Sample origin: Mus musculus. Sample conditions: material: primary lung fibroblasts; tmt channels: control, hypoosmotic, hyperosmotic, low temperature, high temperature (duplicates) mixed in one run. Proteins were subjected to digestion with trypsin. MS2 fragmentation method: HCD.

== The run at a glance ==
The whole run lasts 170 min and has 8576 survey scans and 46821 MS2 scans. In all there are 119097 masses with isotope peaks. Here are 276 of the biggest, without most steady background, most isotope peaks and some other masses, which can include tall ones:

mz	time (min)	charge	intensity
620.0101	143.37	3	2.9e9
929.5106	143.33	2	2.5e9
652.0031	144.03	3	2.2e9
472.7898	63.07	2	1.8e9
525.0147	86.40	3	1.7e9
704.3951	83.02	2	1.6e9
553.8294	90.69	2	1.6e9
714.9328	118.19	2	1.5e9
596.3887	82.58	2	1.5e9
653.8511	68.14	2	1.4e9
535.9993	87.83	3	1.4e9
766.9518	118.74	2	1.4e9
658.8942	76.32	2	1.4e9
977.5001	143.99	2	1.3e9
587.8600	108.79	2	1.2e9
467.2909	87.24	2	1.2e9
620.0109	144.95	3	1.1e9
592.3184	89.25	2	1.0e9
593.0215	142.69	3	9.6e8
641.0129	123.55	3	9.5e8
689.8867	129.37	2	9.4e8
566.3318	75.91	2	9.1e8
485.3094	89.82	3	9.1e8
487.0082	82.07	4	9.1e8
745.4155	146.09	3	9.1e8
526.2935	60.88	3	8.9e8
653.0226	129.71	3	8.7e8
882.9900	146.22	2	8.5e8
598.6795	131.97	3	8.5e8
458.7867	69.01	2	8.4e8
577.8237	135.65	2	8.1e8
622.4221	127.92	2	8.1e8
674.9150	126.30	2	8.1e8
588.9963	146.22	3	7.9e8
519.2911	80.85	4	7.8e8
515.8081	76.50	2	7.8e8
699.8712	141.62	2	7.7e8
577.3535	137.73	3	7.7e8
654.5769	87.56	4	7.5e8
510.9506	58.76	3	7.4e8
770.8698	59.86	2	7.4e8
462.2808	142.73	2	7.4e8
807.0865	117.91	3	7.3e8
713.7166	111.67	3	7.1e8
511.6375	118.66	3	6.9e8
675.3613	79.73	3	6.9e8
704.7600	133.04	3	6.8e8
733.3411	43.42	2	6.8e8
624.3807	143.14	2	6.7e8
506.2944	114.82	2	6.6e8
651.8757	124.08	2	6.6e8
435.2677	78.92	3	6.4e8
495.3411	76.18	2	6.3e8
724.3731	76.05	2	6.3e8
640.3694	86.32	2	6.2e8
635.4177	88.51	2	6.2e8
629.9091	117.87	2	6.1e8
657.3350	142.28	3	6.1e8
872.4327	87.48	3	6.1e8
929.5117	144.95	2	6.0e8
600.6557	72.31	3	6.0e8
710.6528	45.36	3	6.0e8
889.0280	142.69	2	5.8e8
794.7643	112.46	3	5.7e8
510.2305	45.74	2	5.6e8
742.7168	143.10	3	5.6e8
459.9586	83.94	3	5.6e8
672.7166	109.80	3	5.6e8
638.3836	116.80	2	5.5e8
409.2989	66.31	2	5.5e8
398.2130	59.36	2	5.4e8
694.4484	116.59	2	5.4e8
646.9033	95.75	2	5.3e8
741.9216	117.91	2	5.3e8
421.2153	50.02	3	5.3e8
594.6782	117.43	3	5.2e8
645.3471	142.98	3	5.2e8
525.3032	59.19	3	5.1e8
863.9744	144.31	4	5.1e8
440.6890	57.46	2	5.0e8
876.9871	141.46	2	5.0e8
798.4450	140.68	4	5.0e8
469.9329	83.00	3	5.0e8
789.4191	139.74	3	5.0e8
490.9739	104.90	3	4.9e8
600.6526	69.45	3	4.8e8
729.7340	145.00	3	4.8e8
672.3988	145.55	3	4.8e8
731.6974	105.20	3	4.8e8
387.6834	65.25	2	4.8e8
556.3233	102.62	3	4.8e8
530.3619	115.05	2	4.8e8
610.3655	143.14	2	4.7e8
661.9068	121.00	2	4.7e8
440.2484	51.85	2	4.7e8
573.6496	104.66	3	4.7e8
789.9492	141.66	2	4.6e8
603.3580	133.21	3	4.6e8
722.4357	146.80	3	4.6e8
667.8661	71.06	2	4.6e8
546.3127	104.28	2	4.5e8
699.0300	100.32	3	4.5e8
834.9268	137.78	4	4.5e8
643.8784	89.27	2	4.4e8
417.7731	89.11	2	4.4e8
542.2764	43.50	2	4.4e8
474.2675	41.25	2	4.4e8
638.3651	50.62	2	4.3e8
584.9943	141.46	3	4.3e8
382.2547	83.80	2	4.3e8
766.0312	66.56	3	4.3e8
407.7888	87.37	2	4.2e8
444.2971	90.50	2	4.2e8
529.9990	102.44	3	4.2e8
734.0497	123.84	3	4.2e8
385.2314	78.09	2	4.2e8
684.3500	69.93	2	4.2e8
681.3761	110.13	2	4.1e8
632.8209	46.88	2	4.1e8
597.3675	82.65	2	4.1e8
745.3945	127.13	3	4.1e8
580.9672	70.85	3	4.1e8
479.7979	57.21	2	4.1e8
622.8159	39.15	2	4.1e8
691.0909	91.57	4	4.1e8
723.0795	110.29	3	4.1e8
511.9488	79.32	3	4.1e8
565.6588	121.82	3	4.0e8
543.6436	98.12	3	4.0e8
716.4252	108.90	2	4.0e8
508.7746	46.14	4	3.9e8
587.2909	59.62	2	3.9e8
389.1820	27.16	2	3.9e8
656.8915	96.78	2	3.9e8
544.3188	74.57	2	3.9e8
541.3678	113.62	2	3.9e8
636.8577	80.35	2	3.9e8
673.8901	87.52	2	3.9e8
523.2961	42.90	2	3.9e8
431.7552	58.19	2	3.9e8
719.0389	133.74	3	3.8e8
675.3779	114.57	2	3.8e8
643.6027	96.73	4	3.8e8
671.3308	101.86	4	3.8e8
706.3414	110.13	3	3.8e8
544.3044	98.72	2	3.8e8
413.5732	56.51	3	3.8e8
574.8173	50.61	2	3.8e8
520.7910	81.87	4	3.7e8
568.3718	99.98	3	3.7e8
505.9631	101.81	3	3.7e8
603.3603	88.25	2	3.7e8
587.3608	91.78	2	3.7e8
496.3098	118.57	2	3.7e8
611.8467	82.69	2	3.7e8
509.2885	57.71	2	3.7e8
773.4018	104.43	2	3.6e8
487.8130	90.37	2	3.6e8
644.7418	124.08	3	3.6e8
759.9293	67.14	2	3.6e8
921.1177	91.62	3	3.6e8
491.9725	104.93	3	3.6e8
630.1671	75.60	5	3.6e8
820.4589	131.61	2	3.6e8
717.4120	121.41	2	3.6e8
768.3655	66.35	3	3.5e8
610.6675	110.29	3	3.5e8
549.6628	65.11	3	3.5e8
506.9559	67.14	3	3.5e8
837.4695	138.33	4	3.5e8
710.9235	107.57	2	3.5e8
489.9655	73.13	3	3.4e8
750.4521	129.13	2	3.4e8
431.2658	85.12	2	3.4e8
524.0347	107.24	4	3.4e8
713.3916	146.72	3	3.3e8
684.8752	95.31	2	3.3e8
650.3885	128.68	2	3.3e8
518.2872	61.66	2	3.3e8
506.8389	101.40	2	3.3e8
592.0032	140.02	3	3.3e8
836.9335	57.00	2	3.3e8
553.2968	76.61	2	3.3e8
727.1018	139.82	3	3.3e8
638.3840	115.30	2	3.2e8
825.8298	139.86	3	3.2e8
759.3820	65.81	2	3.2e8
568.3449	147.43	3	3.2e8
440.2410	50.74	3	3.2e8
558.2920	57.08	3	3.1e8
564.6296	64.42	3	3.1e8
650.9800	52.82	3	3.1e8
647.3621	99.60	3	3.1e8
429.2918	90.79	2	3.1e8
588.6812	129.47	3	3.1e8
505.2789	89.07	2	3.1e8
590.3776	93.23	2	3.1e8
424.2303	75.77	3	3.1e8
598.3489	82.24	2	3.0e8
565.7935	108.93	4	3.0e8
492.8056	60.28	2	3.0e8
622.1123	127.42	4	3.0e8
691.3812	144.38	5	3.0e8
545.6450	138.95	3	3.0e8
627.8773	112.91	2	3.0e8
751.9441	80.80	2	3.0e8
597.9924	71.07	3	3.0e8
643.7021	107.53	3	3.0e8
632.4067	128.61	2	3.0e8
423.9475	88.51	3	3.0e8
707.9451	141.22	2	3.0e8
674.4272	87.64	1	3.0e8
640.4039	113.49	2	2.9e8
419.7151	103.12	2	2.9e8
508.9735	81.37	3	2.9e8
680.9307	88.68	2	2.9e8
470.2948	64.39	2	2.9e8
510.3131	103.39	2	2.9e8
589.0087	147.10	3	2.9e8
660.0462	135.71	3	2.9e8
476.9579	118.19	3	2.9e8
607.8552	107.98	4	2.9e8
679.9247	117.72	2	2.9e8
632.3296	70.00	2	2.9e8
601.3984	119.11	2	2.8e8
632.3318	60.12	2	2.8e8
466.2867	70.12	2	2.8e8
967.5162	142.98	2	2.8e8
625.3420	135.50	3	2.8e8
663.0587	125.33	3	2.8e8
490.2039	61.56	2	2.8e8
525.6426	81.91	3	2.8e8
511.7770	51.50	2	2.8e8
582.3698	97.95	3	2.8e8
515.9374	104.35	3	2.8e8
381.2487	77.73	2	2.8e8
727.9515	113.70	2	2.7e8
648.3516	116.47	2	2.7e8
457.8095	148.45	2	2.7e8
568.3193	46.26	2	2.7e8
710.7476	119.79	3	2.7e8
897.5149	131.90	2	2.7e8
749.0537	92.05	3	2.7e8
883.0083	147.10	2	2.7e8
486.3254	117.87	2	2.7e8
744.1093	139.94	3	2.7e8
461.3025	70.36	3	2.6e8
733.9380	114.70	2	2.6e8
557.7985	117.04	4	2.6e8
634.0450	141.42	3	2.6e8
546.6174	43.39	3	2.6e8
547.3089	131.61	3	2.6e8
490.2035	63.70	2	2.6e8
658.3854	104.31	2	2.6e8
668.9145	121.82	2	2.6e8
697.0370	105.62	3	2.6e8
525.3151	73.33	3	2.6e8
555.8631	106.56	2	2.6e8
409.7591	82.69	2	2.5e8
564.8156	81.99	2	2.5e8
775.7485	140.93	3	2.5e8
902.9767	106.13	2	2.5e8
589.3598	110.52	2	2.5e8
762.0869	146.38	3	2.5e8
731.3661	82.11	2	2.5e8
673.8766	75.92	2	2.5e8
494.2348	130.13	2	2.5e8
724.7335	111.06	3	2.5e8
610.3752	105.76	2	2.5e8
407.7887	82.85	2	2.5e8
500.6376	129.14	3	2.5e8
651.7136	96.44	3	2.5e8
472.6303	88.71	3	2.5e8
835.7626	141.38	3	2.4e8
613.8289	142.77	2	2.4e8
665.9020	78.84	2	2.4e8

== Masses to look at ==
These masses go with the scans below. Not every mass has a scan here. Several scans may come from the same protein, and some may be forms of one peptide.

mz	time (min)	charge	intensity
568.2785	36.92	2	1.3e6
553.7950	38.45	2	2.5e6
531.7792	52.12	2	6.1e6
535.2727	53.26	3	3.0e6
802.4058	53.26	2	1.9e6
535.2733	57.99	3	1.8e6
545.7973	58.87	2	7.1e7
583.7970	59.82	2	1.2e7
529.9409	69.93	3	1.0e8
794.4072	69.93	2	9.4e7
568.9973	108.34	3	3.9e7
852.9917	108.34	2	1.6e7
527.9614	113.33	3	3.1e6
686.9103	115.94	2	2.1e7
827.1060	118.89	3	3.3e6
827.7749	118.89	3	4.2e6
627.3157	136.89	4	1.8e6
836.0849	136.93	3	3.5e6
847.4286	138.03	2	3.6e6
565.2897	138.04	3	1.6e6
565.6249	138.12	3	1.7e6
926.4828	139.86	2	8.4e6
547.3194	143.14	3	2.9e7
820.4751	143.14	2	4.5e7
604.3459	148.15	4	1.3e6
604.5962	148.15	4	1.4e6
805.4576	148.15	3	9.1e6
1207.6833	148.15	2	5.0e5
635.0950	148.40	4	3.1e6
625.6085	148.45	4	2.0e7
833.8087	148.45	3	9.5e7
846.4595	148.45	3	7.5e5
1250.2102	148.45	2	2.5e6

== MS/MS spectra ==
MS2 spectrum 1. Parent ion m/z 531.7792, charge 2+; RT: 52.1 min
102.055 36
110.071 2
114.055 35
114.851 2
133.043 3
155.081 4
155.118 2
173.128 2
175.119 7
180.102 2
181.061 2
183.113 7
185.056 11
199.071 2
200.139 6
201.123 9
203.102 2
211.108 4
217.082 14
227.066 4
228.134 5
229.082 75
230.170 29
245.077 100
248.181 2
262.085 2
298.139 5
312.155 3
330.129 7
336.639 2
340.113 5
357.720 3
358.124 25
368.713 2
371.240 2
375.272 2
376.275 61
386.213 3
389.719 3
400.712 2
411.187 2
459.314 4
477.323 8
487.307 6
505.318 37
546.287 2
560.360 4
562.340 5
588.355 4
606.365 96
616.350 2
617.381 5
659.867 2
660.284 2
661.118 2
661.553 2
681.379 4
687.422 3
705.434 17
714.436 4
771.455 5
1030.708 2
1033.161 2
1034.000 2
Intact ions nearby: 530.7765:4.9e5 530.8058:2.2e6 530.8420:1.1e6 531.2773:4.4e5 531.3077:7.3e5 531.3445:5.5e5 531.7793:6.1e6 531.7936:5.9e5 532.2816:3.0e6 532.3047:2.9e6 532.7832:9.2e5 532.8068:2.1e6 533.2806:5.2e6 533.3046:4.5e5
Best match: (+42.01)-ADEVTEK(+229.16)
Assignment confidence: 99%
Protein: Caveolin-1 (Cav1, P49817)
Ion assignments: y1 376.275 | y2 505.318 | y3 606.365 | y4 705.434 | b1 114.055 | b2 229.082 | b3 358.124 | y2-H2O 487.307 | y3-H2O 588.355 | y4-H2O 687.422 | b3-H2O 340.113 | a3 330.129 | internal VT-CO 173.128 | internal VT-H2O 183.113 | internal VT 201.123 | internal DE-CO 217.082 | internal DE-H2O 227.066 | internal DE 245.077 | E immonium 102.055 | cleaved tag 230.170

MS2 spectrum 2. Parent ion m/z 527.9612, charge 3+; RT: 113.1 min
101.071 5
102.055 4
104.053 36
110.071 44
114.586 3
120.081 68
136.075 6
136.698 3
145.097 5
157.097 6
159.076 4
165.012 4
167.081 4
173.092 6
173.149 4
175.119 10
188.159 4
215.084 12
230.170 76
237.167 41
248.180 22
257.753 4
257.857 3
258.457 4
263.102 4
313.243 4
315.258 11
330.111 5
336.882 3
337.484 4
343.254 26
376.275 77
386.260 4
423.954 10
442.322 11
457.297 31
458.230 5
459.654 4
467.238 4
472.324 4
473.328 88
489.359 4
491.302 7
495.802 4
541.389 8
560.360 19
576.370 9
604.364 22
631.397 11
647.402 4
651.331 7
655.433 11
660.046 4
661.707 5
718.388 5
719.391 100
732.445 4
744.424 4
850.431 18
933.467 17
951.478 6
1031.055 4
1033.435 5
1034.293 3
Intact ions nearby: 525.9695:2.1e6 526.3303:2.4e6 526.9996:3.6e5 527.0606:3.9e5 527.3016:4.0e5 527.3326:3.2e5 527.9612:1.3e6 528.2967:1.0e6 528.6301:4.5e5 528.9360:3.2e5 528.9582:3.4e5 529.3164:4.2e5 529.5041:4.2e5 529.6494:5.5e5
Best match: (+229.16)-LNFDMTASPK(+229.16)
Assignment confidence: 99%
Protein: Protein kinase C binding protein 1 (Zmynd8, Q80Y82)
Ion assignments: y1 376.275 | y2 473.328 | y2++ 237.167 | y3 560.360 | y4 631.397 | y5 732.445 | b1 343.254 | b2 457.297 | b3 604.364 | b4 719.391 | b5 850.431 | b6 951.478 | b6-H2O 933.467 | a1 315.258 | a3 576.370 | internal TA-CO 145.097 | internal AS 159.076 | internal TA 173.092 | internal FD 263.102 | M immonium 104.053 | F immonium 120.081 | cleaved tag 230.170

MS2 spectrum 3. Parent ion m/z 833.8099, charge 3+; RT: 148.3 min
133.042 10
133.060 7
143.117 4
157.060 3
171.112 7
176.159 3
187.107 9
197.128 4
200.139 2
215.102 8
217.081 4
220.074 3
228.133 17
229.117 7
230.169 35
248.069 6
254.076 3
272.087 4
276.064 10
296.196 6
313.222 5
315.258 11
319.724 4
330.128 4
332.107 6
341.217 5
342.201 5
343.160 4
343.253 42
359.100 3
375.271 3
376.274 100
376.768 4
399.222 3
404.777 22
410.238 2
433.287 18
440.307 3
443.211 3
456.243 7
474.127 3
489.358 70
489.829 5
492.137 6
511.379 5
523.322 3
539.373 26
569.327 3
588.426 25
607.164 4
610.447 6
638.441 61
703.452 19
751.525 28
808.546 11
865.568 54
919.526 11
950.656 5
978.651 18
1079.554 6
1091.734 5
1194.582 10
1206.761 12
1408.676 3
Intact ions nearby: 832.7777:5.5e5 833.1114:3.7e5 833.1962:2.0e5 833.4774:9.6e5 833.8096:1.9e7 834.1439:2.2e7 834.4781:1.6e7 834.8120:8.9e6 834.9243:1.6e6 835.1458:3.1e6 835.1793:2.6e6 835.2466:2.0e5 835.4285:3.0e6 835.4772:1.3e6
Best match: (+229.16)-LPVVIGGLLDVDC(+57.02)SEDVIK(+229.16)
Assignment confidence: 99%
Protein: Clathrin heavy chain 1 (Cltc, Q68FD5)
Ion assignments: y1 376.274 | y2 489.358 | y3 588.426 | y4 703.452 | y6 919.526 | y7 1079.554 | y8 1194.582 | y10 1408.676 | b1 343.253 | b2 440.307 | b3 539.373 | b4 638.441 | b5 751.525 | b6 808.546 | b7 865.568 | b8 978.651 | b9 1091.734 | b10 1206.761 | a1 315.258 | a3 511.379 | a4 610.447 | a8 950.656 | internal IG-CO 143.117 | internal IG 171.112 | internal DV-CO 187.107 | internal PV 197.128 | internal DV 215.102 | internal SE 217.081 | internal C(+57.02)S-CO 220.074 | internal IGG 228.133 | internal LD 229.117 | internal C(+57.02)S 248.069 | internal DC(+57.02) 276.064 | internal PVV 296.196 | internal DVD 330.128 | internal SED 332.107 | internal IGGL 341.217 | internal LLD 342.201 | internal GLLD 399.222 | internal LDVD 443.211 | internal DC(+57.02)SE 492.137 | internal PVVIGG 523.322 | C(cam) immonium 133.042 | cleaved tag 230.169

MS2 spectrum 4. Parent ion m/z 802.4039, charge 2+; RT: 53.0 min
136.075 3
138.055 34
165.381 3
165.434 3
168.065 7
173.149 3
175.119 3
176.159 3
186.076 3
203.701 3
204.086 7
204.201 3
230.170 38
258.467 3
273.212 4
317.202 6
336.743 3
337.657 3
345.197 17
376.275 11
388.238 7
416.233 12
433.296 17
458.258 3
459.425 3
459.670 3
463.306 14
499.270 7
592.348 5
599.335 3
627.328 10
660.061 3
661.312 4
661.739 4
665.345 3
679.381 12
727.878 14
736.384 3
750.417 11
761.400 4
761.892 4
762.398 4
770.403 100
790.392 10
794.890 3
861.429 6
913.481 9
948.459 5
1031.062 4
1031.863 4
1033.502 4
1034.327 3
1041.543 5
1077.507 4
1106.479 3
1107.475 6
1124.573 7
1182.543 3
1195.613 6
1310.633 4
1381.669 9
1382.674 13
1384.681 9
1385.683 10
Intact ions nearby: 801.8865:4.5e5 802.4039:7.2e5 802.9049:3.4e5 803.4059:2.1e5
Best match: (+229.16)-DAM(+15.99)QYASESK(+229.16)
Assignment confidence: 99%
Protein: Clathrin heavy chain 1 (Cltc, Q68FD5)
Ion assignments: y1 376.275 | y2 463.306 | y3 592.348 | y4 679.381 | y5 750.417 | y6 913.481 | y7 1041.543 | b1 345.197 | b2 416.233 | y8-CH4SO 1124.573 | y9-CH4SO 1195.613 | b3-CH4SO 499.270 | b4-CH4SO 627.328 | b5-CH4SO 790.392 | b6-CH4SO 861.429 | b7-CH4SO 948.459 | b8-CH4SO 1077.507 | a1 317.202 | a2 388.238 | prec-CH4SO++ 770.403 | Y immonium 136.075 | cleaved tag 230.170

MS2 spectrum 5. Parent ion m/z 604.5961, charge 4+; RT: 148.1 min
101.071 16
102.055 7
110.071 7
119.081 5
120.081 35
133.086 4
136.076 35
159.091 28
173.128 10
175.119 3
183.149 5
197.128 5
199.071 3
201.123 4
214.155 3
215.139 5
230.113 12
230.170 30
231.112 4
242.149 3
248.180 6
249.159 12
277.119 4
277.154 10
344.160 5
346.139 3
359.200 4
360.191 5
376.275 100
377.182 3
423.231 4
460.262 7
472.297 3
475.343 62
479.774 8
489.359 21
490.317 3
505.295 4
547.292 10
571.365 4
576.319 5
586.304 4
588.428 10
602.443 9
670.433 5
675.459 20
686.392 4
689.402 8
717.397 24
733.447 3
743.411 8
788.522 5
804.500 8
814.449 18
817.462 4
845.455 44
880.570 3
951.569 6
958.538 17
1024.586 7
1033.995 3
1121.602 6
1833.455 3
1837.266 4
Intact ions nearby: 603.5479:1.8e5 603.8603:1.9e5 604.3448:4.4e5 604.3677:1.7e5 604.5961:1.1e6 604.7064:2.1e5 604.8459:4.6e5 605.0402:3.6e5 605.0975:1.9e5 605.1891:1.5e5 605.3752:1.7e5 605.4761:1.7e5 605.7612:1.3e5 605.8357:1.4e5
Best match: (+229.16)-TESGLQIYLTQFESLVK(+229.16) with an M+1 precursor
Assignment confidence: 99%
Protein: Endothelial protein C receptor (Procr, Q64695)
Ion assignments: y1 376.275 | y2 475.343 | y3 588.428 | y4 675.459 | y5 804.500 | y6 951.569 | b2 460.262 | b3 547.292 | b5 717.397 | b6 845.455 | b7 958.538 | b8 1121.602 | b4-H2O 586.304 | a5 689.402 | a6 817.462 | internal SL-CO 173.128 | internal LT-H2O 197.128 | internal SL 201.123 | internal LQ-CO 214.155 | internal LT 215.139 | internal TQ 230.113 | internal LQ 242.149 | internal IY-CO 249.159 | internal FE 277.119 | internal IY 277.154 | internal TQF 377.182 | Q immonium 101.071 | E immonium 102.055 | F immonium 120.081 | Y immonium 136.076 | cleaved tag 230.170

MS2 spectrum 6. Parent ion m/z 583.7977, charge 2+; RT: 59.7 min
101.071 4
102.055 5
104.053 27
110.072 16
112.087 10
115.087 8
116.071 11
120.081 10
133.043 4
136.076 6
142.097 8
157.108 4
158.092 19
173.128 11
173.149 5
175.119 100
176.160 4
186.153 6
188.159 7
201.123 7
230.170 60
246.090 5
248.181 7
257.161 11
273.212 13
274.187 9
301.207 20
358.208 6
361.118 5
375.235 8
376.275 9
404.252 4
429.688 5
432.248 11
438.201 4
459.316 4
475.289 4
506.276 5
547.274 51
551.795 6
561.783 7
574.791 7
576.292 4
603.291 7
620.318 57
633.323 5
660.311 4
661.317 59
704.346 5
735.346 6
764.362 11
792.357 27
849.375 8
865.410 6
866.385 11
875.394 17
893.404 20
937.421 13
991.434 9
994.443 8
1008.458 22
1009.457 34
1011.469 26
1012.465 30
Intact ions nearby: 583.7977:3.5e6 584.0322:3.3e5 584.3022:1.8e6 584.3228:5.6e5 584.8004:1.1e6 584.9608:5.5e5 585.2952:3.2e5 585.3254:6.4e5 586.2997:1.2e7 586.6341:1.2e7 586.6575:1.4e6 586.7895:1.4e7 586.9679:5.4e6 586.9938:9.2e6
Best match: (+229.16)-AMDNMTVR
Assignment confidence: 99%
Protein: Adrenodoxin, mitochondrial (Fdx1, P46656)
Ion assignments: y1 175.119 | y2 274.187 | y3 375.235 | y4 506.276 | y5 620.318 | y6 735.346 | y7 866.385 | b1 301.207 | b2 432.248 | b3 547.274 | b4 661.317 | b5 792.357 | b6 893.404 | y1-H2O 157.108 | y1-NH3 158.092 | y2-NH3 257.161 | y3-NH3 358.208 | y5-NH3 603.291 | b6-H2O 875.394 | a1 273.212 | a2 404.252 | a4 633.323 | a5 764.362 | a6 865.410 | prec-H2O++ 574.791 | internal TV-CO 173.128 | internal TV 201.123 | internal NM 246.090 | internal MDN 361.118 | M immonium 104.053 | R-NH3 immonium 112.087 | cleaved tag 230.170

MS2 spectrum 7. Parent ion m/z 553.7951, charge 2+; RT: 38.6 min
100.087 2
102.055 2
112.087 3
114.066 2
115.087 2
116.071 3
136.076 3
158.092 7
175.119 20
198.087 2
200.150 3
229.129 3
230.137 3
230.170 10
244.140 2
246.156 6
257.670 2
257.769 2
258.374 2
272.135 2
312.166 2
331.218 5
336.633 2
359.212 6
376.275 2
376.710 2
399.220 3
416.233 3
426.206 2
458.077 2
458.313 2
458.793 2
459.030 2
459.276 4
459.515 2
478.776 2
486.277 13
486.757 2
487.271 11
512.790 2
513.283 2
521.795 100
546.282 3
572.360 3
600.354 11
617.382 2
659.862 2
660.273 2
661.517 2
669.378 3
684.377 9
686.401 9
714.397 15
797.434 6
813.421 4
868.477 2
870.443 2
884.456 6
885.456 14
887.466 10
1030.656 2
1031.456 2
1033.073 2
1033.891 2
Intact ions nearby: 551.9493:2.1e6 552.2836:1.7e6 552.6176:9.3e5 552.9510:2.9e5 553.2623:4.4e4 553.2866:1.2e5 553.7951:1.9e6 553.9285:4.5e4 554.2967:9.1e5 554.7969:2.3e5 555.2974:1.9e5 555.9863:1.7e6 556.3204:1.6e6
Best match: (+229.16)-EGALNM(+15.99)AR
Assignment confidence: 99%
Protein: MYG1 exonuclease (Myg1, Q9JK81)
Ion assignments: y1 175.119 | y2 246.156 | b1 359.212 | b2 416.233 | b3 487.271 | b4 600.354 | b5 714.397 | y1-NH3 158.092 | y2-NH3 229.129 | y7-CH4SO 684.377 | b6-CH4SO 797.434 | b7-CH4SO 868.477 | a1 331.218 | a3 459.276 | a4 572.360 | a5 686.401 | prec-CH4SO++ 521.795 | E immonium 102.055 | R-NH3 immonium 112.087 | cleaved tag 230.170

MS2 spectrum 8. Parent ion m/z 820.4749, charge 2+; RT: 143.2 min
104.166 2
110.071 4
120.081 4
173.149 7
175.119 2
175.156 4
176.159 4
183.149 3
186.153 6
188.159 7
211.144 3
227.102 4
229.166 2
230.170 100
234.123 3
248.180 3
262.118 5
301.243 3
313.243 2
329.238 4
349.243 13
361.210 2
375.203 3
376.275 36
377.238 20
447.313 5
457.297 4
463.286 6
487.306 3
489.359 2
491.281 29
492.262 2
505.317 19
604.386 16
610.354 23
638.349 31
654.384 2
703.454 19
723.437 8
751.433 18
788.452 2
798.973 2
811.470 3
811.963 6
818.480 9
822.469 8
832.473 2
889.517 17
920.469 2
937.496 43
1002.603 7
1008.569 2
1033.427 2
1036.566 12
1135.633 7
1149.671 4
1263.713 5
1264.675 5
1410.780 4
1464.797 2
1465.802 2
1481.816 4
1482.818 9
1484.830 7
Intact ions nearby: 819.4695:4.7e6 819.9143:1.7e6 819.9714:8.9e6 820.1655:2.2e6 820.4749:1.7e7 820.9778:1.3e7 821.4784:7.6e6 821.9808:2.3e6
Best match: (+229.16)-FNFIADVVEK(+229.16)
Assignment confidence: 99%
Protein: Serine protease HTRA3 (Htra3, Q9D236)
Ion assignments: y1 376.275 | y2 505.317 | y3 604.386 | y4 703.454 | y5 818.480 | y6 889.517 | y7 1002.603 | y8 1149.671 | y9 1263.713 | b1 377.238 | b2 491.281 | b3 638.349 | b4 751.433 | b5 822.469 | b6 937.496 | b7 1036.566 | b8 1135.633 | b9 1264.675 | y2-H2O 487.306 | b6-NH3 920.469 | a1 349.243 | a2 463.286 | a3 610.354 | a4 723.437 | a7 1008.569 | prec-H2O++ 811.470 | prec-NH3++ 811.963 | internal NF-CO 234.123 | internal NF 262.118 | internal NFI 375.203 | F immonium 120.081 | cleaved tag 230.170

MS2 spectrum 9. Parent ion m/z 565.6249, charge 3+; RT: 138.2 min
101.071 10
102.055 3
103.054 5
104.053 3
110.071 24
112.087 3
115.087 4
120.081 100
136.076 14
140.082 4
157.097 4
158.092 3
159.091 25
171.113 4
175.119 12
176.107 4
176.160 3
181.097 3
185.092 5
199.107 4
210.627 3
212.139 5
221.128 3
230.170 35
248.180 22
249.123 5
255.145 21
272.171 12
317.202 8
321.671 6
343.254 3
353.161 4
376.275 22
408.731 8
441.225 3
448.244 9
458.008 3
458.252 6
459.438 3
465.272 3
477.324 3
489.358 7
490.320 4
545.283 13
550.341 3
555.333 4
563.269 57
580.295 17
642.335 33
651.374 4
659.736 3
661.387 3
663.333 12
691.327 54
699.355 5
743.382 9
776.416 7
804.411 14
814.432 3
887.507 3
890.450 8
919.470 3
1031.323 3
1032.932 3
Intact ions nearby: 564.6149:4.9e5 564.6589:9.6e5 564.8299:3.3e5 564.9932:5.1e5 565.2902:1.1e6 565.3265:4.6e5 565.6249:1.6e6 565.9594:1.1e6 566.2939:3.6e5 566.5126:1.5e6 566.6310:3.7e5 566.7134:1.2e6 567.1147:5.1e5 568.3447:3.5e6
Best match: (+229.16)-SMDQLFTPSWPR with an M+1 precursor
Assignment confidence: 99%
Protein: Divergent protein kinase domain 1A (Dipk1a, Q9D6I7)
Ion assignments: y1 175.119 | y2 272.171 | y3 458.252 | y4 545.283 | y5 642.335 | y5++ 321.671 | y6 743.382 | y7 890.450 | b1 317.202 | b2 448.244 | b3 563.269 | b4 691.327 | b5 804.411 | y1-NH3 158.092 | y2-NH3 255.145 | y3-NH3 441.225 | a4 663.333 | a5 776.416 | internal PS-CO 157.097 | internal TP-CO 171.113 | internal TP-H2O 181.097 | internal PS 185.092 | internal TP 199.107 | internal FT-CO 221.128 | internal FT 249.123 | Q immonium 101.071 | M immonium 104.053 | R-NH3 immonium 112.087 | F immonium 120.081 | W immonium 159.091 | cleaved tag 230.170

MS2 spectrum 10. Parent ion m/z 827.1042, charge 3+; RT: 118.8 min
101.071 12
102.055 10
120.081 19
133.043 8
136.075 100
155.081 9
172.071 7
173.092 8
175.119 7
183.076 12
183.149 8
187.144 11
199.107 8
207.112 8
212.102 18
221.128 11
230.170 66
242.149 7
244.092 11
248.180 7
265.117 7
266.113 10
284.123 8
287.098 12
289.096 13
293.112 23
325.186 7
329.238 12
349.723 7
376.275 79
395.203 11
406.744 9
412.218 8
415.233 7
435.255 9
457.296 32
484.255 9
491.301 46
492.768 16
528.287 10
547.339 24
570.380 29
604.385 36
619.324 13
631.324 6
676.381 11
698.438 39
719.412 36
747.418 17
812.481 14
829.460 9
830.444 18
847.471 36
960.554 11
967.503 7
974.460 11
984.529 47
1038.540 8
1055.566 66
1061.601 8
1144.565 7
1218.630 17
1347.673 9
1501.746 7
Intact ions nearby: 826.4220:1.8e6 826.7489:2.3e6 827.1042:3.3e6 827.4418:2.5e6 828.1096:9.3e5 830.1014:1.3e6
Best match: (+229.16)-VQLQNGDAYEATIQDIDK(+229.16)
Assignment confidence: 99%
Protein: Serine protease HTRA3 (Htra3, Q9D236)
Ion assignments: y1 376.275 | y2 491.301 | y3 604.385 | y4 719.412 | y5 847.471 | y6 960.554 | y7 1061.601 | b1 329.238 | b2 457.296 | b3 570.380 | b4 698.438 | b5 812.481 | b7 984.529 | b8 1055.566 | b9 1218.630 | b10 1347.673 | y5-H2O 829.460 | y5-NH3 830.444 | y5-H2O++ 415.233 | b7-NH3 967.503 | b8-NH3 1038.540 | b12-H2O 1501.746 | internal AT-H2O 155.081 | internal NG 172.071 | internal AT 173.092 | internal QL 242.149 | internal QD 244.092 | internal YE-CO 265.117 | internal NGD 287.098 | internal YE 293.112 | Q immonium 101.071 | E immonium 102.055 | Y immonium 136.075 | cleaved tag 230.170

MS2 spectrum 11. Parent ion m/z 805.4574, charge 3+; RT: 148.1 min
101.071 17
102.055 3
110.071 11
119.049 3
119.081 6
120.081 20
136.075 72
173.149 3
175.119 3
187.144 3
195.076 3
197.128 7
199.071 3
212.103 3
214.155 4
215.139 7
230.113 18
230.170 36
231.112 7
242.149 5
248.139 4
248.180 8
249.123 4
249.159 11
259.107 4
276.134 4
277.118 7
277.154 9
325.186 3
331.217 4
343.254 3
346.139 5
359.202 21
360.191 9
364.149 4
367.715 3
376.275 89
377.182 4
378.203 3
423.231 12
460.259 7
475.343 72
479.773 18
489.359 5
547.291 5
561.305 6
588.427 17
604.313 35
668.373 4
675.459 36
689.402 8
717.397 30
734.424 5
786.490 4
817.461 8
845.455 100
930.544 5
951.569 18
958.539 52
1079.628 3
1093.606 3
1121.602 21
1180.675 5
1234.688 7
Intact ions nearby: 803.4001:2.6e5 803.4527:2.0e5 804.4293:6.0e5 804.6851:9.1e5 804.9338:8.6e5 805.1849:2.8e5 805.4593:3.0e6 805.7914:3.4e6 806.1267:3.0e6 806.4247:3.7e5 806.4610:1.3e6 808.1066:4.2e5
Best match: (+229.16)-TESGLQIYLTQFESLVK(+229.16)
Assignment confidence: 99%
Protein: Endothelial protein C receptor (Procr, Q64695)
Ion assignments: y1 376.275 | y2 475.343 | y3 588.427 | y4 675.459 | y6 951.569 | y7 1079.628 | y8 1180.675 | b1 331.217 | b2 460.259 | b3 547.291 | b4 604.313 | b5 717.397 | b6 845.455 | b7 958.539 | b8 1121.602 | b9 1234.688 | y5-H2O 786.490 | a5 689.402 | a6 817.461 | a7 930.544 | a8 1093.606 | internal LT-CO 187.144 | internal LT-H2O 197.128 | internal TQ-H2O 212.103 | internal LQ-CO 214.155 | internal LT 215.139 | internal TQ 230.113 | internal LQ 242.149 | internal QF-CO 248.139 | internal FE-CO 249.123 | internal IY-CO 249.159 | internal FE-H2O 259.107 | internal QF 276.134 | internal FE 277.118 | internal IY 277.154 | internal FES-H2O 346.139 | internal YLT-H2O 360.191 | internal FES 364.149 | internal TQF 377.182 | internal YLT 378.203 | Q immonium 101.071 | E immonium 102.055 | F immonium 120.081 | Y immonium 136.075 | cleaved tag 230.170

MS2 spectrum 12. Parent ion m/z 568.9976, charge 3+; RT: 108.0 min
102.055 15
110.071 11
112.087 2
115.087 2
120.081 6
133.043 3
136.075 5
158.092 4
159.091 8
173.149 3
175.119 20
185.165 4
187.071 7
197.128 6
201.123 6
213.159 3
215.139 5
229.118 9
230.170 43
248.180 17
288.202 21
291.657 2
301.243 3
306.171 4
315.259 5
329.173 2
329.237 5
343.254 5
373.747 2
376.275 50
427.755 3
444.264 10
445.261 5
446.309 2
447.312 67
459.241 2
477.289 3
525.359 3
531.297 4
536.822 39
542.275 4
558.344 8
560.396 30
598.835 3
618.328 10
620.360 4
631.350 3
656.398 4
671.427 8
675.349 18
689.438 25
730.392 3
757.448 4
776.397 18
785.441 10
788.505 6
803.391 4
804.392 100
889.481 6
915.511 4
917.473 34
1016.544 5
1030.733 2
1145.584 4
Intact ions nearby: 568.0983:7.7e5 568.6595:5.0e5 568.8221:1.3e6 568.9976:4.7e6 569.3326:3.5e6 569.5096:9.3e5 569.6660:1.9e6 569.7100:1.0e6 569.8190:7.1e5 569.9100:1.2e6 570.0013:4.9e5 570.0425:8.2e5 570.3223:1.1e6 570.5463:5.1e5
Best match: (+229.16)-VDSSGEIVELAK(+229.16)
Assignment confidence: 99%
Protein: MYG1 exonuclease (Myg1, Q9JK81)
Ion assignments: y1 376.275 | y2 447.312 | y3 560.396 | y4 689.438 | y5 788.505 | b1 329.237 | b2 444.264 | b3 531.297 | b4 618.328 | b5 675.349 | b6 804.392 | b7 917.473 | b8 1016.544 | b9 1145.584 | y4-H2O 671.427 | a1 301.243 | a6 776.397 | a7 889.481 | internal IV-CO 185.165 | internal GE 187.071 | internal VE-CO 201.123 | internal IV 213.159 | internal VE 229.118 | E immonium 102.055 | cleaved tag 230.170

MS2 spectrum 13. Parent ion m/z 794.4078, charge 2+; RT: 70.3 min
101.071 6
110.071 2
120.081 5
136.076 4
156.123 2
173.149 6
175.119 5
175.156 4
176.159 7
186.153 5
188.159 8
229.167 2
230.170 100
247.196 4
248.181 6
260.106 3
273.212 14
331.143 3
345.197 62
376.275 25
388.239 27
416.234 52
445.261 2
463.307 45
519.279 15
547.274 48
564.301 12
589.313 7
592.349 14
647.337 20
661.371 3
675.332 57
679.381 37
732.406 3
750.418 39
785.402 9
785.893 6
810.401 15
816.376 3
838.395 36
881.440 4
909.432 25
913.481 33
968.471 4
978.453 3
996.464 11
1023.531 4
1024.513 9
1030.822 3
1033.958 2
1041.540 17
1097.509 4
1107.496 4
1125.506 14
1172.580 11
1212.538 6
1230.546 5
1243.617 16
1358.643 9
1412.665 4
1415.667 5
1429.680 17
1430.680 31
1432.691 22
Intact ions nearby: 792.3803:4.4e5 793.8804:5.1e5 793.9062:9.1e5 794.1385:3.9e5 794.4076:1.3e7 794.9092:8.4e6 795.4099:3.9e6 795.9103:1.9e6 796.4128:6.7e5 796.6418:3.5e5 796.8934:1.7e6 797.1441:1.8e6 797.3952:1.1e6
Compared with scan 4, the neutral mass is about 15.99 Da lighter. The peaks in common include scan 4's b2, y1, y2, y3, y4, y5, y6 and y7.
Best match: (+229.16)-DAMQYASESK(+229.16)
Assignment confidence: 99%
Protein: Clathrin heavy chain 1 (Cltc, Q68FD5)
Ion assignments: y1 376.275 | y2 463.307 | y3 592.349 | y4 679.381 | y5 750.418 | y6 913.481 | y7 1041.540 | y8 1172.580 | y9 1243.617 | b1 345.197 | b2 416.234 | b3 547.274 | b4 675.332 | b5 838.395 | b6 909.432 | b7 996.464 | b8 1125.506 | b9 1212.538 | y4-H2O 661.371 | y5-H2O 732.406 | y7-H2O 1023.531 | y7-NH3 1024.513 | b7-H2O 978.453 | b8-H2O 1107.496 | a2 388.239 | a3 519.279 | a4 647.337 | a5 810.401 | a6 881.440 | a7 968.471 | a8 1097.509 | prec-H2O++ 785.402 | prec-NH3++ 785.893 | internal MQ 260.106 | internal AMQ 331.143 | Q immonium 101.071 | Y immonium 136.076 | cleaved tag 230.170

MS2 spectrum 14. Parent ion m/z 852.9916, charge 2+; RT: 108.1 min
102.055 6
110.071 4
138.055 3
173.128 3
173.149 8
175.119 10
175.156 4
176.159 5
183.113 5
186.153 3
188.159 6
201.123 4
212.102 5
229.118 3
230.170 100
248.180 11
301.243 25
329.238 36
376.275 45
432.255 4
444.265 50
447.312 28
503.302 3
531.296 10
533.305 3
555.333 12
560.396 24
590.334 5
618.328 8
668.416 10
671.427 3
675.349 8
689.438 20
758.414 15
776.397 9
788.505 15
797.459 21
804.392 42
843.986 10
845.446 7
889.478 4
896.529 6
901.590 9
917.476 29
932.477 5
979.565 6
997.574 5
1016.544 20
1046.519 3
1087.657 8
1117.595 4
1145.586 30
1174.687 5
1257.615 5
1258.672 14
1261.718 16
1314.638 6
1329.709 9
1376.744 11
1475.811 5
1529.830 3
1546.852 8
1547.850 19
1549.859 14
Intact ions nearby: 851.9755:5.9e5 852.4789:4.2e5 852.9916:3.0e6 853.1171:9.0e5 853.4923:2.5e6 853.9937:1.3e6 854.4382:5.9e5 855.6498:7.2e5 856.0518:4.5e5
Same neutral mass as scan 12, at another charge and at about the same time. Shared peaks include scan 12's b7, b8, b9, y1, y2, y3, y4 and y5.
Best match: (+229.16)-VDSSGEIVELAK(+229.16)
Assignment confidence: 99%
Protein: MYG1 exonuclease (Myg1, Q9JK81)
Ion assignments: y1 376.275 | y2 447.312 | y3 560.396 | y4 689.438 | y5 788.505 | y6 901.590 | y8 1087.657 | y9 1174.687 | y10 1261.718 | y11 1376.744 | b1 329.238 | b2 444.265 | b3 531.296 | b4 618.328 | b5 675.349 | b6 804.392 | b7 917.476 | b8 1016.544 | b9 1145.586 | b10 1258.672 | b11 1329.709 | y4-H2O 671.427 | a1 301.243 | a3 503.302 | a4 590.334 | a6 776.397 | a7 889.478 | a9 1117.595 | prec-H2O++ 843.986 | internal VE-CO 201.123 | internal VE 229.118 | E immonium 102.055 | cleaved tag 230.170

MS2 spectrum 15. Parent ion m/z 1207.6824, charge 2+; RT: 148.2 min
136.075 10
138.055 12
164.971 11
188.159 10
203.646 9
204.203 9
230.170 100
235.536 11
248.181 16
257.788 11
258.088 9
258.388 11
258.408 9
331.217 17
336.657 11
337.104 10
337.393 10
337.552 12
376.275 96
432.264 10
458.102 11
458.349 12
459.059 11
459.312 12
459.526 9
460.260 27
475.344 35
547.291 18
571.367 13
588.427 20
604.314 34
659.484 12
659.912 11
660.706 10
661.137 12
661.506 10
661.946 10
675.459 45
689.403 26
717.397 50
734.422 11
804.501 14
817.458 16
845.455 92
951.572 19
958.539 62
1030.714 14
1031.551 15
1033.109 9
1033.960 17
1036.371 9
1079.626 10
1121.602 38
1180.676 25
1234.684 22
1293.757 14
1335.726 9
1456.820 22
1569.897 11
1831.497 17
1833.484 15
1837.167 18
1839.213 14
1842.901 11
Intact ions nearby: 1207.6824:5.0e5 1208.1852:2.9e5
The same neutral mass as scan 11, at another charge and at about the same time. Shared peaks include scan 11's b9, y1, y2, y3, y4, y6, y7 and y8.
Best match: (+229.16)-TESGLQIYLTQFESLVK(+229.16)
Assignment confidence: 99%
Protein: Endothelial protein C receptor (Procr, Q64695)
Ion assignments: y1 376.275 | y2 475.344 | y3 588.427 | y4 675.459 | y5 804.501 | y6 951.572 | y7 1079.626 | y8 1180.676 | y9 1293.757 | y10 1456.820 | y11 1569.897 | b1 331.217 | b2 460.260 | b3 547.291 | b4 604.314 | b5 717.397 | b6 845.455 | b7 958.539 | b8 1121.602 | b9 1234.684 | b10 1335.726 | a2 432.264 | a5 689.403 | a6 817.458 | Y immonium 136.075 | cleaved tag 230.170

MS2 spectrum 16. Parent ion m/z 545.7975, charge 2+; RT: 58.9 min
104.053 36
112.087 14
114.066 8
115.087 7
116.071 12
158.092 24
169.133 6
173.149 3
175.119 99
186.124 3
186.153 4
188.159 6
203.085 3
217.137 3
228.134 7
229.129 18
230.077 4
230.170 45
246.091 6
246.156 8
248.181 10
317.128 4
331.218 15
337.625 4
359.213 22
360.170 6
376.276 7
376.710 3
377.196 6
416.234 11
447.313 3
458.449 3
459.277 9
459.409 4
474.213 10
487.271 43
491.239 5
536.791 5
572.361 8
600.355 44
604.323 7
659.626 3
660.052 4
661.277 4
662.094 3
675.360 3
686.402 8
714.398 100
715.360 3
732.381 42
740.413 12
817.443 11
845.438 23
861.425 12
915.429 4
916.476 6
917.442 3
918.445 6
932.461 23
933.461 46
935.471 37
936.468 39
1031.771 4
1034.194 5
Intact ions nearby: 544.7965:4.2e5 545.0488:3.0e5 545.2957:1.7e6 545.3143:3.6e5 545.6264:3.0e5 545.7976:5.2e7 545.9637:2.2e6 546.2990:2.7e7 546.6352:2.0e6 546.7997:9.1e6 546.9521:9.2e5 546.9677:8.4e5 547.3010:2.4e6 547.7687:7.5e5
Relative to scan 7, the neutral mass is about 16.00 Da lighter. Shared peaks include that scan's b1, b2, b3, b4, b5, y1 and y2.
Best match: (+229.16)-EGALNMAR
Assignment confidence: 99%
Protein: MYG1 exonuclease (Myg1, Q9JK81)
Ion assignments: y1 175.119 | y2 246.156 | y3 377.196 | y4 491.239 | y5 604.323 | y6 675.360 | y7 732.381 | b1 359.213 | b2 416.234 | b3 487.271 | b4 600.355 | b5 714.398 | b6 845.438 | b7 916.476 | y1-NH3 158.092 | y2-NH3 229.129 | y3-NH3 360.170 | y4-NH3 474.213 | y7-NH3 715.360 | a1 331.218 | a3 459.277 | a4 572.361 | a5 686.402 | a6 817.443 | prec-H2O++ 536.791 | internal MA 203.085 | internal LN 228.134 | internal NM 246.091 | internal NMA 317.128 | M immonium 104.053 | R-NH3 immonium 112.087 | cleaved tag 230.170

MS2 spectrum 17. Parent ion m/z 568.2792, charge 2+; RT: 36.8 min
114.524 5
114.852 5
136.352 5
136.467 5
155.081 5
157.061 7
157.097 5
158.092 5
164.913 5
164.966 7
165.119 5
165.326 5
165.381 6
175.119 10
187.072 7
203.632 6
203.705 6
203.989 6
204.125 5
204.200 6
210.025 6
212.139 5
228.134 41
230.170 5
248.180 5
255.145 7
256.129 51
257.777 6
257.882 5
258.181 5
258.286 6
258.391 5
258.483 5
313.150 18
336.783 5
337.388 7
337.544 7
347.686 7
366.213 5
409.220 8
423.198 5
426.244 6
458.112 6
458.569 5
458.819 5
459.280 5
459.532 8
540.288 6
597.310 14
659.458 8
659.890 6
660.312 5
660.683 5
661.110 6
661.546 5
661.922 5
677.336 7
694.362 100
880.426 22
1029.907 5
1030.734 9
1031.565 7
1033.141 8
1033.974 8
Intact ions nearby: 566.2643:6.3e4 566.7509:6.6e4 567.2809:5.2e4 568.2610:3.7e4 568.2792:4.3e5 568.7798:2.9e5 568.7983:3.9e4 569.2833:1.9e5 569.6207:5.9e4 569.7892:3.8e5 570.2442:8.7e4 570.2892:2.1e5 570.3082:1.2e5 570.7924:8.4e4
Best match: (+42.01)-GGVGEPGGGPGPR
Assignment confidence: 99%
Protein: Fatty acid desaturase 3 (Fads3, Q9JJE7)
Ion assignments: y1 175.119 | y4 426.244 | y6 540.288 | y7 597.310 | y8 694.362 | y8++ 347.686 | y10 880.426 | b2 157.061 | b3 256.129 | b4 313.150 | y1-NH3 158.092 | y2-NH3 255.145 | y4-NH3 409.220 | y8-NH3 677.336 | a3 228.134 | internal PG 155.081 | internal GV 157.097 | internal GE 187.072 | internal PGGGPG 423.198

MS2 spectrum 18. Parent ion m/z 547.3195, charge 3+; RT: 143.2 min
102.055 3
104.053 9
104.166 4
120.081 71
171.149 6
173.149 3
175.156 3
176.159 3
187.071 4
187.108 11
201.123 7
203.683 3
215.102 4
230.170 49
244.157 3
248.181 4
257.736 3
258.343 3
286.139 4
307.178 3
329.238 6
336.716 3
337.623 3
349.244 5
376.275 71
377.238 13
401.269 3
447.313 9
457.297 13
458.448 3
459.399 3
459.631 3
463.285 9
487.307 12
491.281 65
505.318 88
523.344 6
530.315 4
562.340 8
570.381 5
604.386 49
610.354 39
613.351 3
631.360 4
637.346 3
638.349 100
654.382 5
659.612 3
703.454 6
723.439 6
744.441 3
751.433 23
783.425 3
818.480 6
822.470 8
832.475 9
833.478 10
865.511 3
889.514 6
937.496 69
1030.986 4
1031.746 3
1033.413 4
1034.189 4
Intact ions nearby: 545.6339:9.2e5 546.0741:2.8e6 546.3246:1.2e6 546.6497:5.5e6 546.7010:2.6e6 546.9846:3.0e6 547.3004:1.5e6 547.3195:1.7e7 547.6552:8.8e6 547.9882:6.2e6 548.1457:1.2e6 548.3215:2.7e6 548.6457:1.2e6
The same neutral mass as scan 8, at another charge and at about the same time. Recurring here: scan 8's b5, b6, y1, y2, y3, y4, y5 and y6.
Best match: (+229.16)-FNFIADVVEK(+229.16)
Assignment confidence: 99%
Protein: Serine protease HTRA3 (Htra3, Q9D236)
Ion assignments: y1 376.275 | y2 505.318 | y3 604.386 | y4 703.454 | y5 818.480 | y6 889.514 | b1 377.238 | b2 491.281 | b3 638.349 | b4 751.433 | b5 822.470 | b6 937.496 | y2-H2O 487.307 | y2-H2O++ 244.157 | a1 349.244 | a2 463.285 | a3 610.354 | a4 723.439 | internal AD 187.071 | internal DV-CO 187.108 | internal DV 215.102 | internal ADV 286.139 | E immonium 102.055 | F immonium 120.081 | cleaved tag 230.170

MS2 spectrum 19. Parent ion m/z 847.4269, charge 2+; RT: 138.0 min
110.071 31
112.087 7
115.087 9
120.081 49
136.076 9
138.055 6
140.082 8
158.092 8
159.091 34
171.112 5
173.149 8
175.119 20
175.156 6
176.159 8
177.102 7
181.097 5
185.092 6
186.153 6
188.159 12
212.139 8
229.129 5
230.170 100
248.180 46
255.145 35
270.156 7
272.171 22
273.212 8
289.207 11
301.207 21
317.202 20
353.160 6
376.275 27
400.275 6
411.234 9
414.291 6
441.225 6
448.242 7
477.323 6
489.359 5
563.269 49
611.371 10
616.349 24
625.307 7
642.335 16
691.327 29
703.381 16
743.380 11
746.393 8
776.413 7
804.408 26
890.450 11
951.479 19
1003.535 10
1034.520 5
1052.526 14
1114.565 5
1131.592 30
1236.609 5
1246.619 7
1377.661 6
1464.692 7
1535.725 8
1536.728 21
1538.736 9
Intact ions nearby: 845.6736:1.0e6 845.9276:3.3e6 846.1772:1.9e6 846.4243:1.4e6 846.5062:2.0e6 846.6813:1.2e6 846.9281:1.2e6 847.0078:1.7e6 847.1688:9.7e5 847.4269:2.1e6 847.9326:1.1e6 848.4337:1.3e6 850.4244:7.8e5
Best match: (+229.16)-SMDQLFTPSWPR
Assignment confidence: 90%
Protein: Divergent protein kinase domain 1A (Dipk1a, Q9D6I7)
Ion assignments: y1 175.119 | y2 272.171 | y5 642.335 | y6 743.380 | y7 890.450 | y8 1003.535 | y9 1131.592 | y10 1246.619 | y11 1377.661 | b1 317.202 | b2 448.242 | b3 563.269 | b4 691.327 | b5 804.408 | b6 951.479 | b7 1052.526 | b9 1236.609 | y1-NH3 158.092 | y2-NH3 255.145 | y3-NH3 441.225 | y5-NH3 625.307 | y9-NH3 1114.565 | b7-H2O 1034.520 | a1 289.207 | a5 776.413 | internal PS 185.092 | R-NH3 immonium 112.087 | F immonium 120.081 | W immonium 159.091 | cleaved tag 230.170

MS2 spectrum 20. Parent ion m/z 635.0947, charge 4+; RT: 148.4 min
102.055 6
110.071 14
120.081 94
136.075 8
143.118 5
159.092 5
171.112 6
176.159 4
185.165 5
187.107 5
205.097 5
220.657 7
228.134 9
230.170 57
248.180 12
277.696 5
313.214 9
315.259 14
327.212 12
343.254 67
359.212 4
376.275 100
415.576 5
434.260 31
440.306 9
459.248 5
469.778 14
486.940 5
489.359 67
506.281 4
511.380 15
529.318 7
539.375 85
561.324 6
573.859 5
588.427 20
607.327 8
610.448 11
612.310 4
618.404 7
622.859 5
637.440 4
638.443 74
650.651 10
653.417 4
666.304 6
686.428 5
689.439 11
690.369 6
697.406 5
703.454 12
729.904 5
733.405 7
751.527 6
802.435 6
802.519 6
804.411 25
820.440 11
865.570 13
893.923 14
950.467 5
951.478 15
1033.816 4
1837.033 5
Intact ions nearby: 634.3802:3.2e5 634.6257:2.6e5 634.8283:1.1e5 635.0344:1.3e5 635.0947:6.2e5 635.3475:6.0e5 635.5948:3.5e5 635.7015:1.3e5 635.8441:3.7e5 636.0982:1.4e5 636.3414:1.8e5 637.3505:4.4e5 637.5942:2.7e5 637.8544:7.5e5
Compared with scan 3, the neutral mass is about 37.94 Da heavier. Recurring here: that scan's b3, b4, b5, b7, y1, y2, y3 and y4.
Best match: (+229.16)-LPVVIGGLLDVDC(+57.02)SEDVIK(+229.16), carrying a calcium ion in place of two protons (+37.947 Da) at an undetermined site
Assignment confidence: 90%
Protein: Clathrin heavy chain 1 (Cltc, Q68FD5)
Ion assignments: y1 376.275 | y2 489.359 | y3 588.427 | y4 703.454 | y9++ 666.304 | y14++ 893.923 | y15++ 950.467 | b1 343.254 | b2 440.306 | b3 539.375 | b4 638.443 | b5 751.527 | b7 865.570 | y4-NH3 686.428 | a1 315.259 | a3 511.380 | a4 610.448 | internal IG-CO 143.118 | internal IG 171.112 | internal IGG 228.134 | E immonium 102.055 | cleaved tag 230.170

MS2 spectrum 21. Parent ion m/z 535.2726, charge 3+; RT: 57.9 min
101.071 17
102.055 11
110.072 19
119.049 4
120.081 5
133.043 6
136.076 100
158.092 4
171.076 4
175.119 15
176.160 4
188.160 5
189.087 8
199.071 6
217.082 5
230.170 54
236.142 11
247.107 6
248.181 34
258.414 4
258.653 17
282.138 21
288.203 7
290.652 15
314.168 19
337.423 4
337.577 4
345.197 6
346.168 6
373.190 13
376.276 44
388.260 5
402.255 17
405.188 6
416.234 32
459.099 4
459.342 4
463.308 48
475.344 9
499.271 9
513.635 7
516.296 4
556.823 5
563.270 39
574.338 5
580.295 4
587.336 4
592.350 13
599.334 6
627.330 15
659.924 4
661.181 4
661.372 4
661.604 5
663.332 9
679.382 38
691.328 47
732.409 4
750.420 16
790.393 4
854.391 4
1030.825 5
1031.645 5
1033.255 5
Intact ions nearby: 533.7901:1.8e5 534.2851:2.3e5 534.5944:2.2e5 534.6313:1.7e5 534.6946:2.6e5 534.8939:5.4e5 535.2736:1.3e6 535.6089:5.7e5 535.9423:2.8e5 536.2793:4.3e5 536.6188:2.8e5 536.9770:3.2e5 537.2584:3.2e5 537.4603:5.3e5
The same neutral mass as scan 4, at another charge, but 5 min later. Recurring here: scan 4's b1, b2, y1, y2, y3, y4 and y5.
Best match: (+229.16)-DAM(+15.99)QYASESK(+229.16)
Assignment confidence: 99%
Protein: Clathrin heavy chain 1 (Cltc, Q68FD5)
Ion assignments: y1 376.276 | y2 463.308 | y3 592.350 | y4 679.382 | y5 750.420 | b1 345.197 | b2 416.234 | b3 563.270 | b4 691.328 | b5 854.391 | y3-H2O 574.338 | y4-H2O 661.372 | y5-H2O 732.409 | b3-CH4SO 499.271 | b4-CH4SO 627.330 | b5-CH4SO 790.393 | a4 663.332 | internal SE-CO 189.087 | internal SE-H2O 199.071 | internal SE 217.082 | Q immonium 101.071 | E immonium 102.055 | Y immonium 136.076 | cleaved tag 230.170

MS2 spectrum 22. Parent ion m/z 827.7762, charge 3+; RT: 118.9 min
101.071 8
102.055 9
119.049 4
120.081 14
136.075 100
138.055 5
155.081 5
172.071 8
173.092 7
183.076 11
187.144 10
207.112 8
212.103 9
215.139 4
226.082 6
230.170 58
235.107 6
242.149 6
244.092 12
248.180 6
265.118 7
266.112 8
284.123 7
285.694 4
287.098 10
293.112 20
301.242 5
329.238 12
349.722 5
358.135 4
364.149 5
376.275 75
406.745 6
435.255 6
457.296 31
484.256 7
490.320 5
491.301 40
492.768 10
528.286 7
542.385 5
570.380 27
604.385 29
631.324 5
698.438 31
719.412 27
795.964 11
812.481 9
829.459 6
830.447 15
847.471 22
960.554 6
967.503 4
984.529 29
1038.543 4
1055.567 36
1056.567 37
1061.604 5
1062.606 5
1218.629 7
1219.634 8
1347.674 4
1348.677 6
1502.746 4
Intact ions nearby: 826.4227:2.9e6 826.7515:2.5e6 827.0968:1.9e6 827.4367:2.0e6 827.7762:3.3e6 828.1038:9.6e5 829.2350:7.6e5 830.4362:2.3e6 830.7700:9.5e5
Best match: (+229.16)-VQLQNGDAYEATIQDIDK(+229.16) with an M+2 precursor
Assignment confidence: 99%
Protein: Serine protease HTRA3 (Htra3, Q9D236)
Ion assignments: y1 376.275 | y2 491.301 | y3 604.385 | y4 719.412 | y5 847.471 | y6 960.554 | y7 1061.604 | b1 329.238 | b2 457.296 | b3 570.380 | b4 698.438 | b5 812.481 | b7 984.529 | b8 1055.567 | b9 1218.629 | b10 1347.674 | y5-H2O 829.459 | y5-NH3 830.447 | b7-NH3 967.503 | b8-NH3 1038.543 | a1 301.242 | a3 542.385 | internal AT-H2O 155.081 | internal NG 172.071 | internal AT 173.092 | internal TI-CO 187.144 | internal AY-CO 207.112 | internal TI 215.139 | internal AY 235.107 | internal QL 242.149 | internal QD 244.092 | internal YE-CO 265.118 | internal NGD 287.098 | internal YE 293.112 | internal NGDA 358.135 | internal AYE 364.149 | Q immonium 101.071 | E immonium 102.055 | Y immonium 136.075 | cleaved tag 230.170 | b8 M+1 1056.567 | y7 M+1 1062.606 | b9 M+1 1219.634 | b10 M+1 1348.677

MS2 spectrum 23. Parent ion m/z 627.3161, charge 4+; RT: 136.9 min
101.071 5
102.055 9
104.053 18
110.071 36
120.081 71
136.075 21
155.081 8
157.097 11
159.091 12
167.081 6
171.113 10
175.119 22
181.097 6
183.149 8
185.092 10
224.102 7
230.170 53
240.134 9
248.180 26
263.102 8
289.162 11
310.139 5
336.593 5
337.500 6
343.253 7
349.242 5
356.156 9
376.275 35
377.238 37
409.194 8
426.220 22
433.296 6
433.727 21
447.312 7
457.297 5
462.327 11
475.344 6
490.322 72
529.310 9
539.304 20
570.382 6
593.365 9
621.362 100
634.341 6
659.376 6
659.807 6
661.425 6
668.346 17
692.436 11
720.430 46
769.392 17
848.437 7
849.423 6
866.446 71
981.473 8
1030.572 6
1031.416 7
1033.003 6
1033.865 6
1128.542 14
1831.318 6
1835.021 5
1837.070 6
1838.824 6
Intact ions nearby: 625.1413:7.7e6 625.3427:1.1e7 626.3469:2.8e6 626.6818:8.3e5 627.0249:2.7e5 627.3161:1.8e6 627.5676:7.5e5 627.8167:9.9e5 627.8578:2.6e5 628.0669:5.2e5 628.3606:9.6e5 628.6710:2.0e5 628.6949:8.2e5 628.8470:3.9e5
Best match: (+229.16)-FIMVPSGNM(+15.99)GVFDPTEIHNR
Assignment confidence: 99%
Protein: Protein cornichon homolog 4 (Cnih4, Q9CX13)
Ion assignments: y1 175.119 | y2 289.162 | y3 426.220 | y4 539.304 | y5 668.346 | y6 769.392 | y7 866.446 | y7++ 433.727 | y8 981.473 | y9 1128.542 | b1 377.238 | b2 490.322 | b3 621.362 | b4 720.430 | y3-NH3 409.194 | y7-H2O 848.437 | y7-NH3 849.423 | a1 349.242 | a2 462.327 | a3 593.365 | a4 692.436 | internal GV 157.097 | internal PS-H2O 167.081 | internal PS 185.092 | internal FD 263.102 | internal PSGN 356.156 | E immonium 102.055 | M immonium 104.053 | H immonium 110.071 | F immonium 120.081 | cleaved tag 230.170

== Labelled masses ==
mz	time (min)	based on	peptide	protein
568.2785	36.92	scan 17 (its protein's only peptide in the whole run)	(+42.01)-GGVGEPGGGPGPR	Fads3 (rests on one peptide)
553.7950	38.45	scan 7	(+229.16)-EGALNM(+15.99)AR	Myg1
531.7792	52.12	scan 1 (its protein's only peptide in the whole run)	(+42.01)-ADEVTEK(+229.16)	Cav1 (rests on one peptide)
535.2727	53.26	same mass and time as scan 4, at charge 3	(+229.16)-DAM(+15.99)QYASESK(+229.16)	Cltc
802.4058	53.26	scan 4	(+229.16)-DAM(+15.99)QYASESK(+229.16)	Cltc
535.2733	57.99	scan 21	(+229.16)-DAM(+15.99)QYASESK(+229.16)	Cltc
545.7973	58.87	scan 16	(+229.16)-EGALNMAR	Myg1
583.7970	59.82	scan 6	(+229.16)-AMDNMTVR	Fdx1
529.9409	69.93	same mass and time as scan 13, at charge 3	(+229.16)-DAMQYASESK(+229.16)	Cltc
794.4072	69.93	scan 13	(+229.16)-DAMQYASESK(+229.16)	Cltc
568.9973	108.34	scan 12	(+229.16)-VDSSGEIVELAK(+229.16)	Myg1
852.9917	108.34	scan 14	(+229.16)-VDSSGEIVELAK(+229.16)	Myg1
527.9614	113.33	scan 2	(+229.16)-LNFDMTASPK(+229.16)	Zmynd8
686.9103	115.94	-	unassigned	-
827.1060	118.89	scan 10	(+229.16)-VQLQNGDAYEATIQDIDK(+229.16)	Htra3
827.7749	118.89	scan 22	(+229.16)-VQLQNGDAYEATIQDIDK(+229.16) with an M+2 precursor	Htra3
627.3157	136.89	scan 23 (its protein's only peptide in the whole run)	(+229.16)-FIMVPSGNM(+15.99)GVFDPTEIHNR	Cnih4 (rests on one peptide)
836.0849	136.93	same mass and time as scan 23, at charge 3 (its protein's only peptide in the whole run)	(+229.16)-FIMVPSGNM(+15.99)GVFDPTEIHNR	Cnih4 (rests on one peptide)
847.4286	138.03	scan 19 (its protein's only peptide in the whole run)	(+229.16)-SMDQLFTPSWPR	Dipk1a (rests on one peptide)
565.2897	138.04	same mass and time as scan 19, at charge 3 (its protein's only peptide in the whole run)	(+229.16)-SMDQLFTPSWPR	Dipk1a (rests on one peptide)
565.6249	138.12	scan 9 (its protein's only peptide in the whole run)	(+229.16)-SMDQLFTPSWPR with an M+1 precursor	Dipk1a (rests on one peptide)
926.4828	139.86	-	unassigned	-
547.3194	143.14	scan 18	(+229.16)-FNFIADVVEK(+229.16)	Htra3
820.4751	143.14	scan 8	(+229.16)-FNFIADVVEK(+229.16)	Htra3
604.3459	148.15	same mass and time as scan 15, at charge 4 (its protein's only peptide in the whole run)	(+229.16)-TESGLQIYLTQFESLVK(+229.16)	Procr (rests on one peptide)
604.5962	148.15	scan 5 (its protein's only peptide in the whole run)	(+229.16)-TESGLQIYLTQFESLVK(+229.16) with an M+1 precursor	Procr (rests on one peptide)
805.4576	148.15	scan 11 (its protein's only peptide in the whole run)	(+229.16)-TESGLQIYLTQFESLVK(+229.16)	Procr (rests on one peptide)
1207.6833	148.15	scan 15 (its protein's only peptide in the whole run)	(+229.16)-TESGLQIYLTQFESLVK(+229.16)	Procr (rests on one peptide)
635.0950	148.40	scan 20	(+229.16)-LPVVIGGLLDVDC(+57.02)SEDVIK(+229.16), carrying a calcium ion in place of two protons (+37.947 Da) at an undetermined site	Cltc
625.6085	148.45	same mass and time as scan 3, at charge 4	(+229.16)-LPVVIGGLLDVDC(+57.02)SEDVIK(+229.16)	Cltc
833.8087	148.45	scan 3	(+229.16)-LPVVIGGLLDVDC(+57.02)SEDVIK(+229.16)	Cltc
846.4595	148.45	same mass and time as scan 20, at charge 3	(+229.16)-LPVVIGGLLDVDC(+57.02)SEDVIK(+229.16) plus a calcium ion in place of two protons (+37.947 Da), site not determined	Cltc
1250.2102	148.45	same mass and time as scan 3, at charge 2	(+229.16)-LPVVIGGLLDVDC(+57.02)SEDVIK(+229.16)	Cltc

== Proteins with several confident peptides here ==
- Scans 3, 4, 13, 20 and 21: 2 peptides of Clathrin heavy chain 1 (Cltc, Q68FD5). These scans cover residues 812-830 and 1536-1545 of its 1675 residues.
- Scans 7, 12, 14 and 16: 2 peptides of MYG1 exonuclease (Myg1, Q9JK81). These scans cover residues 255-266 and 355-362 of its 380 residues.
- Scans 8, 10, 18 and 22: 2 peptides of Serine protease HTRA3 (Htra3, Q9D236). These scans cover residues 146-155 and 213-230 of its 459 residues.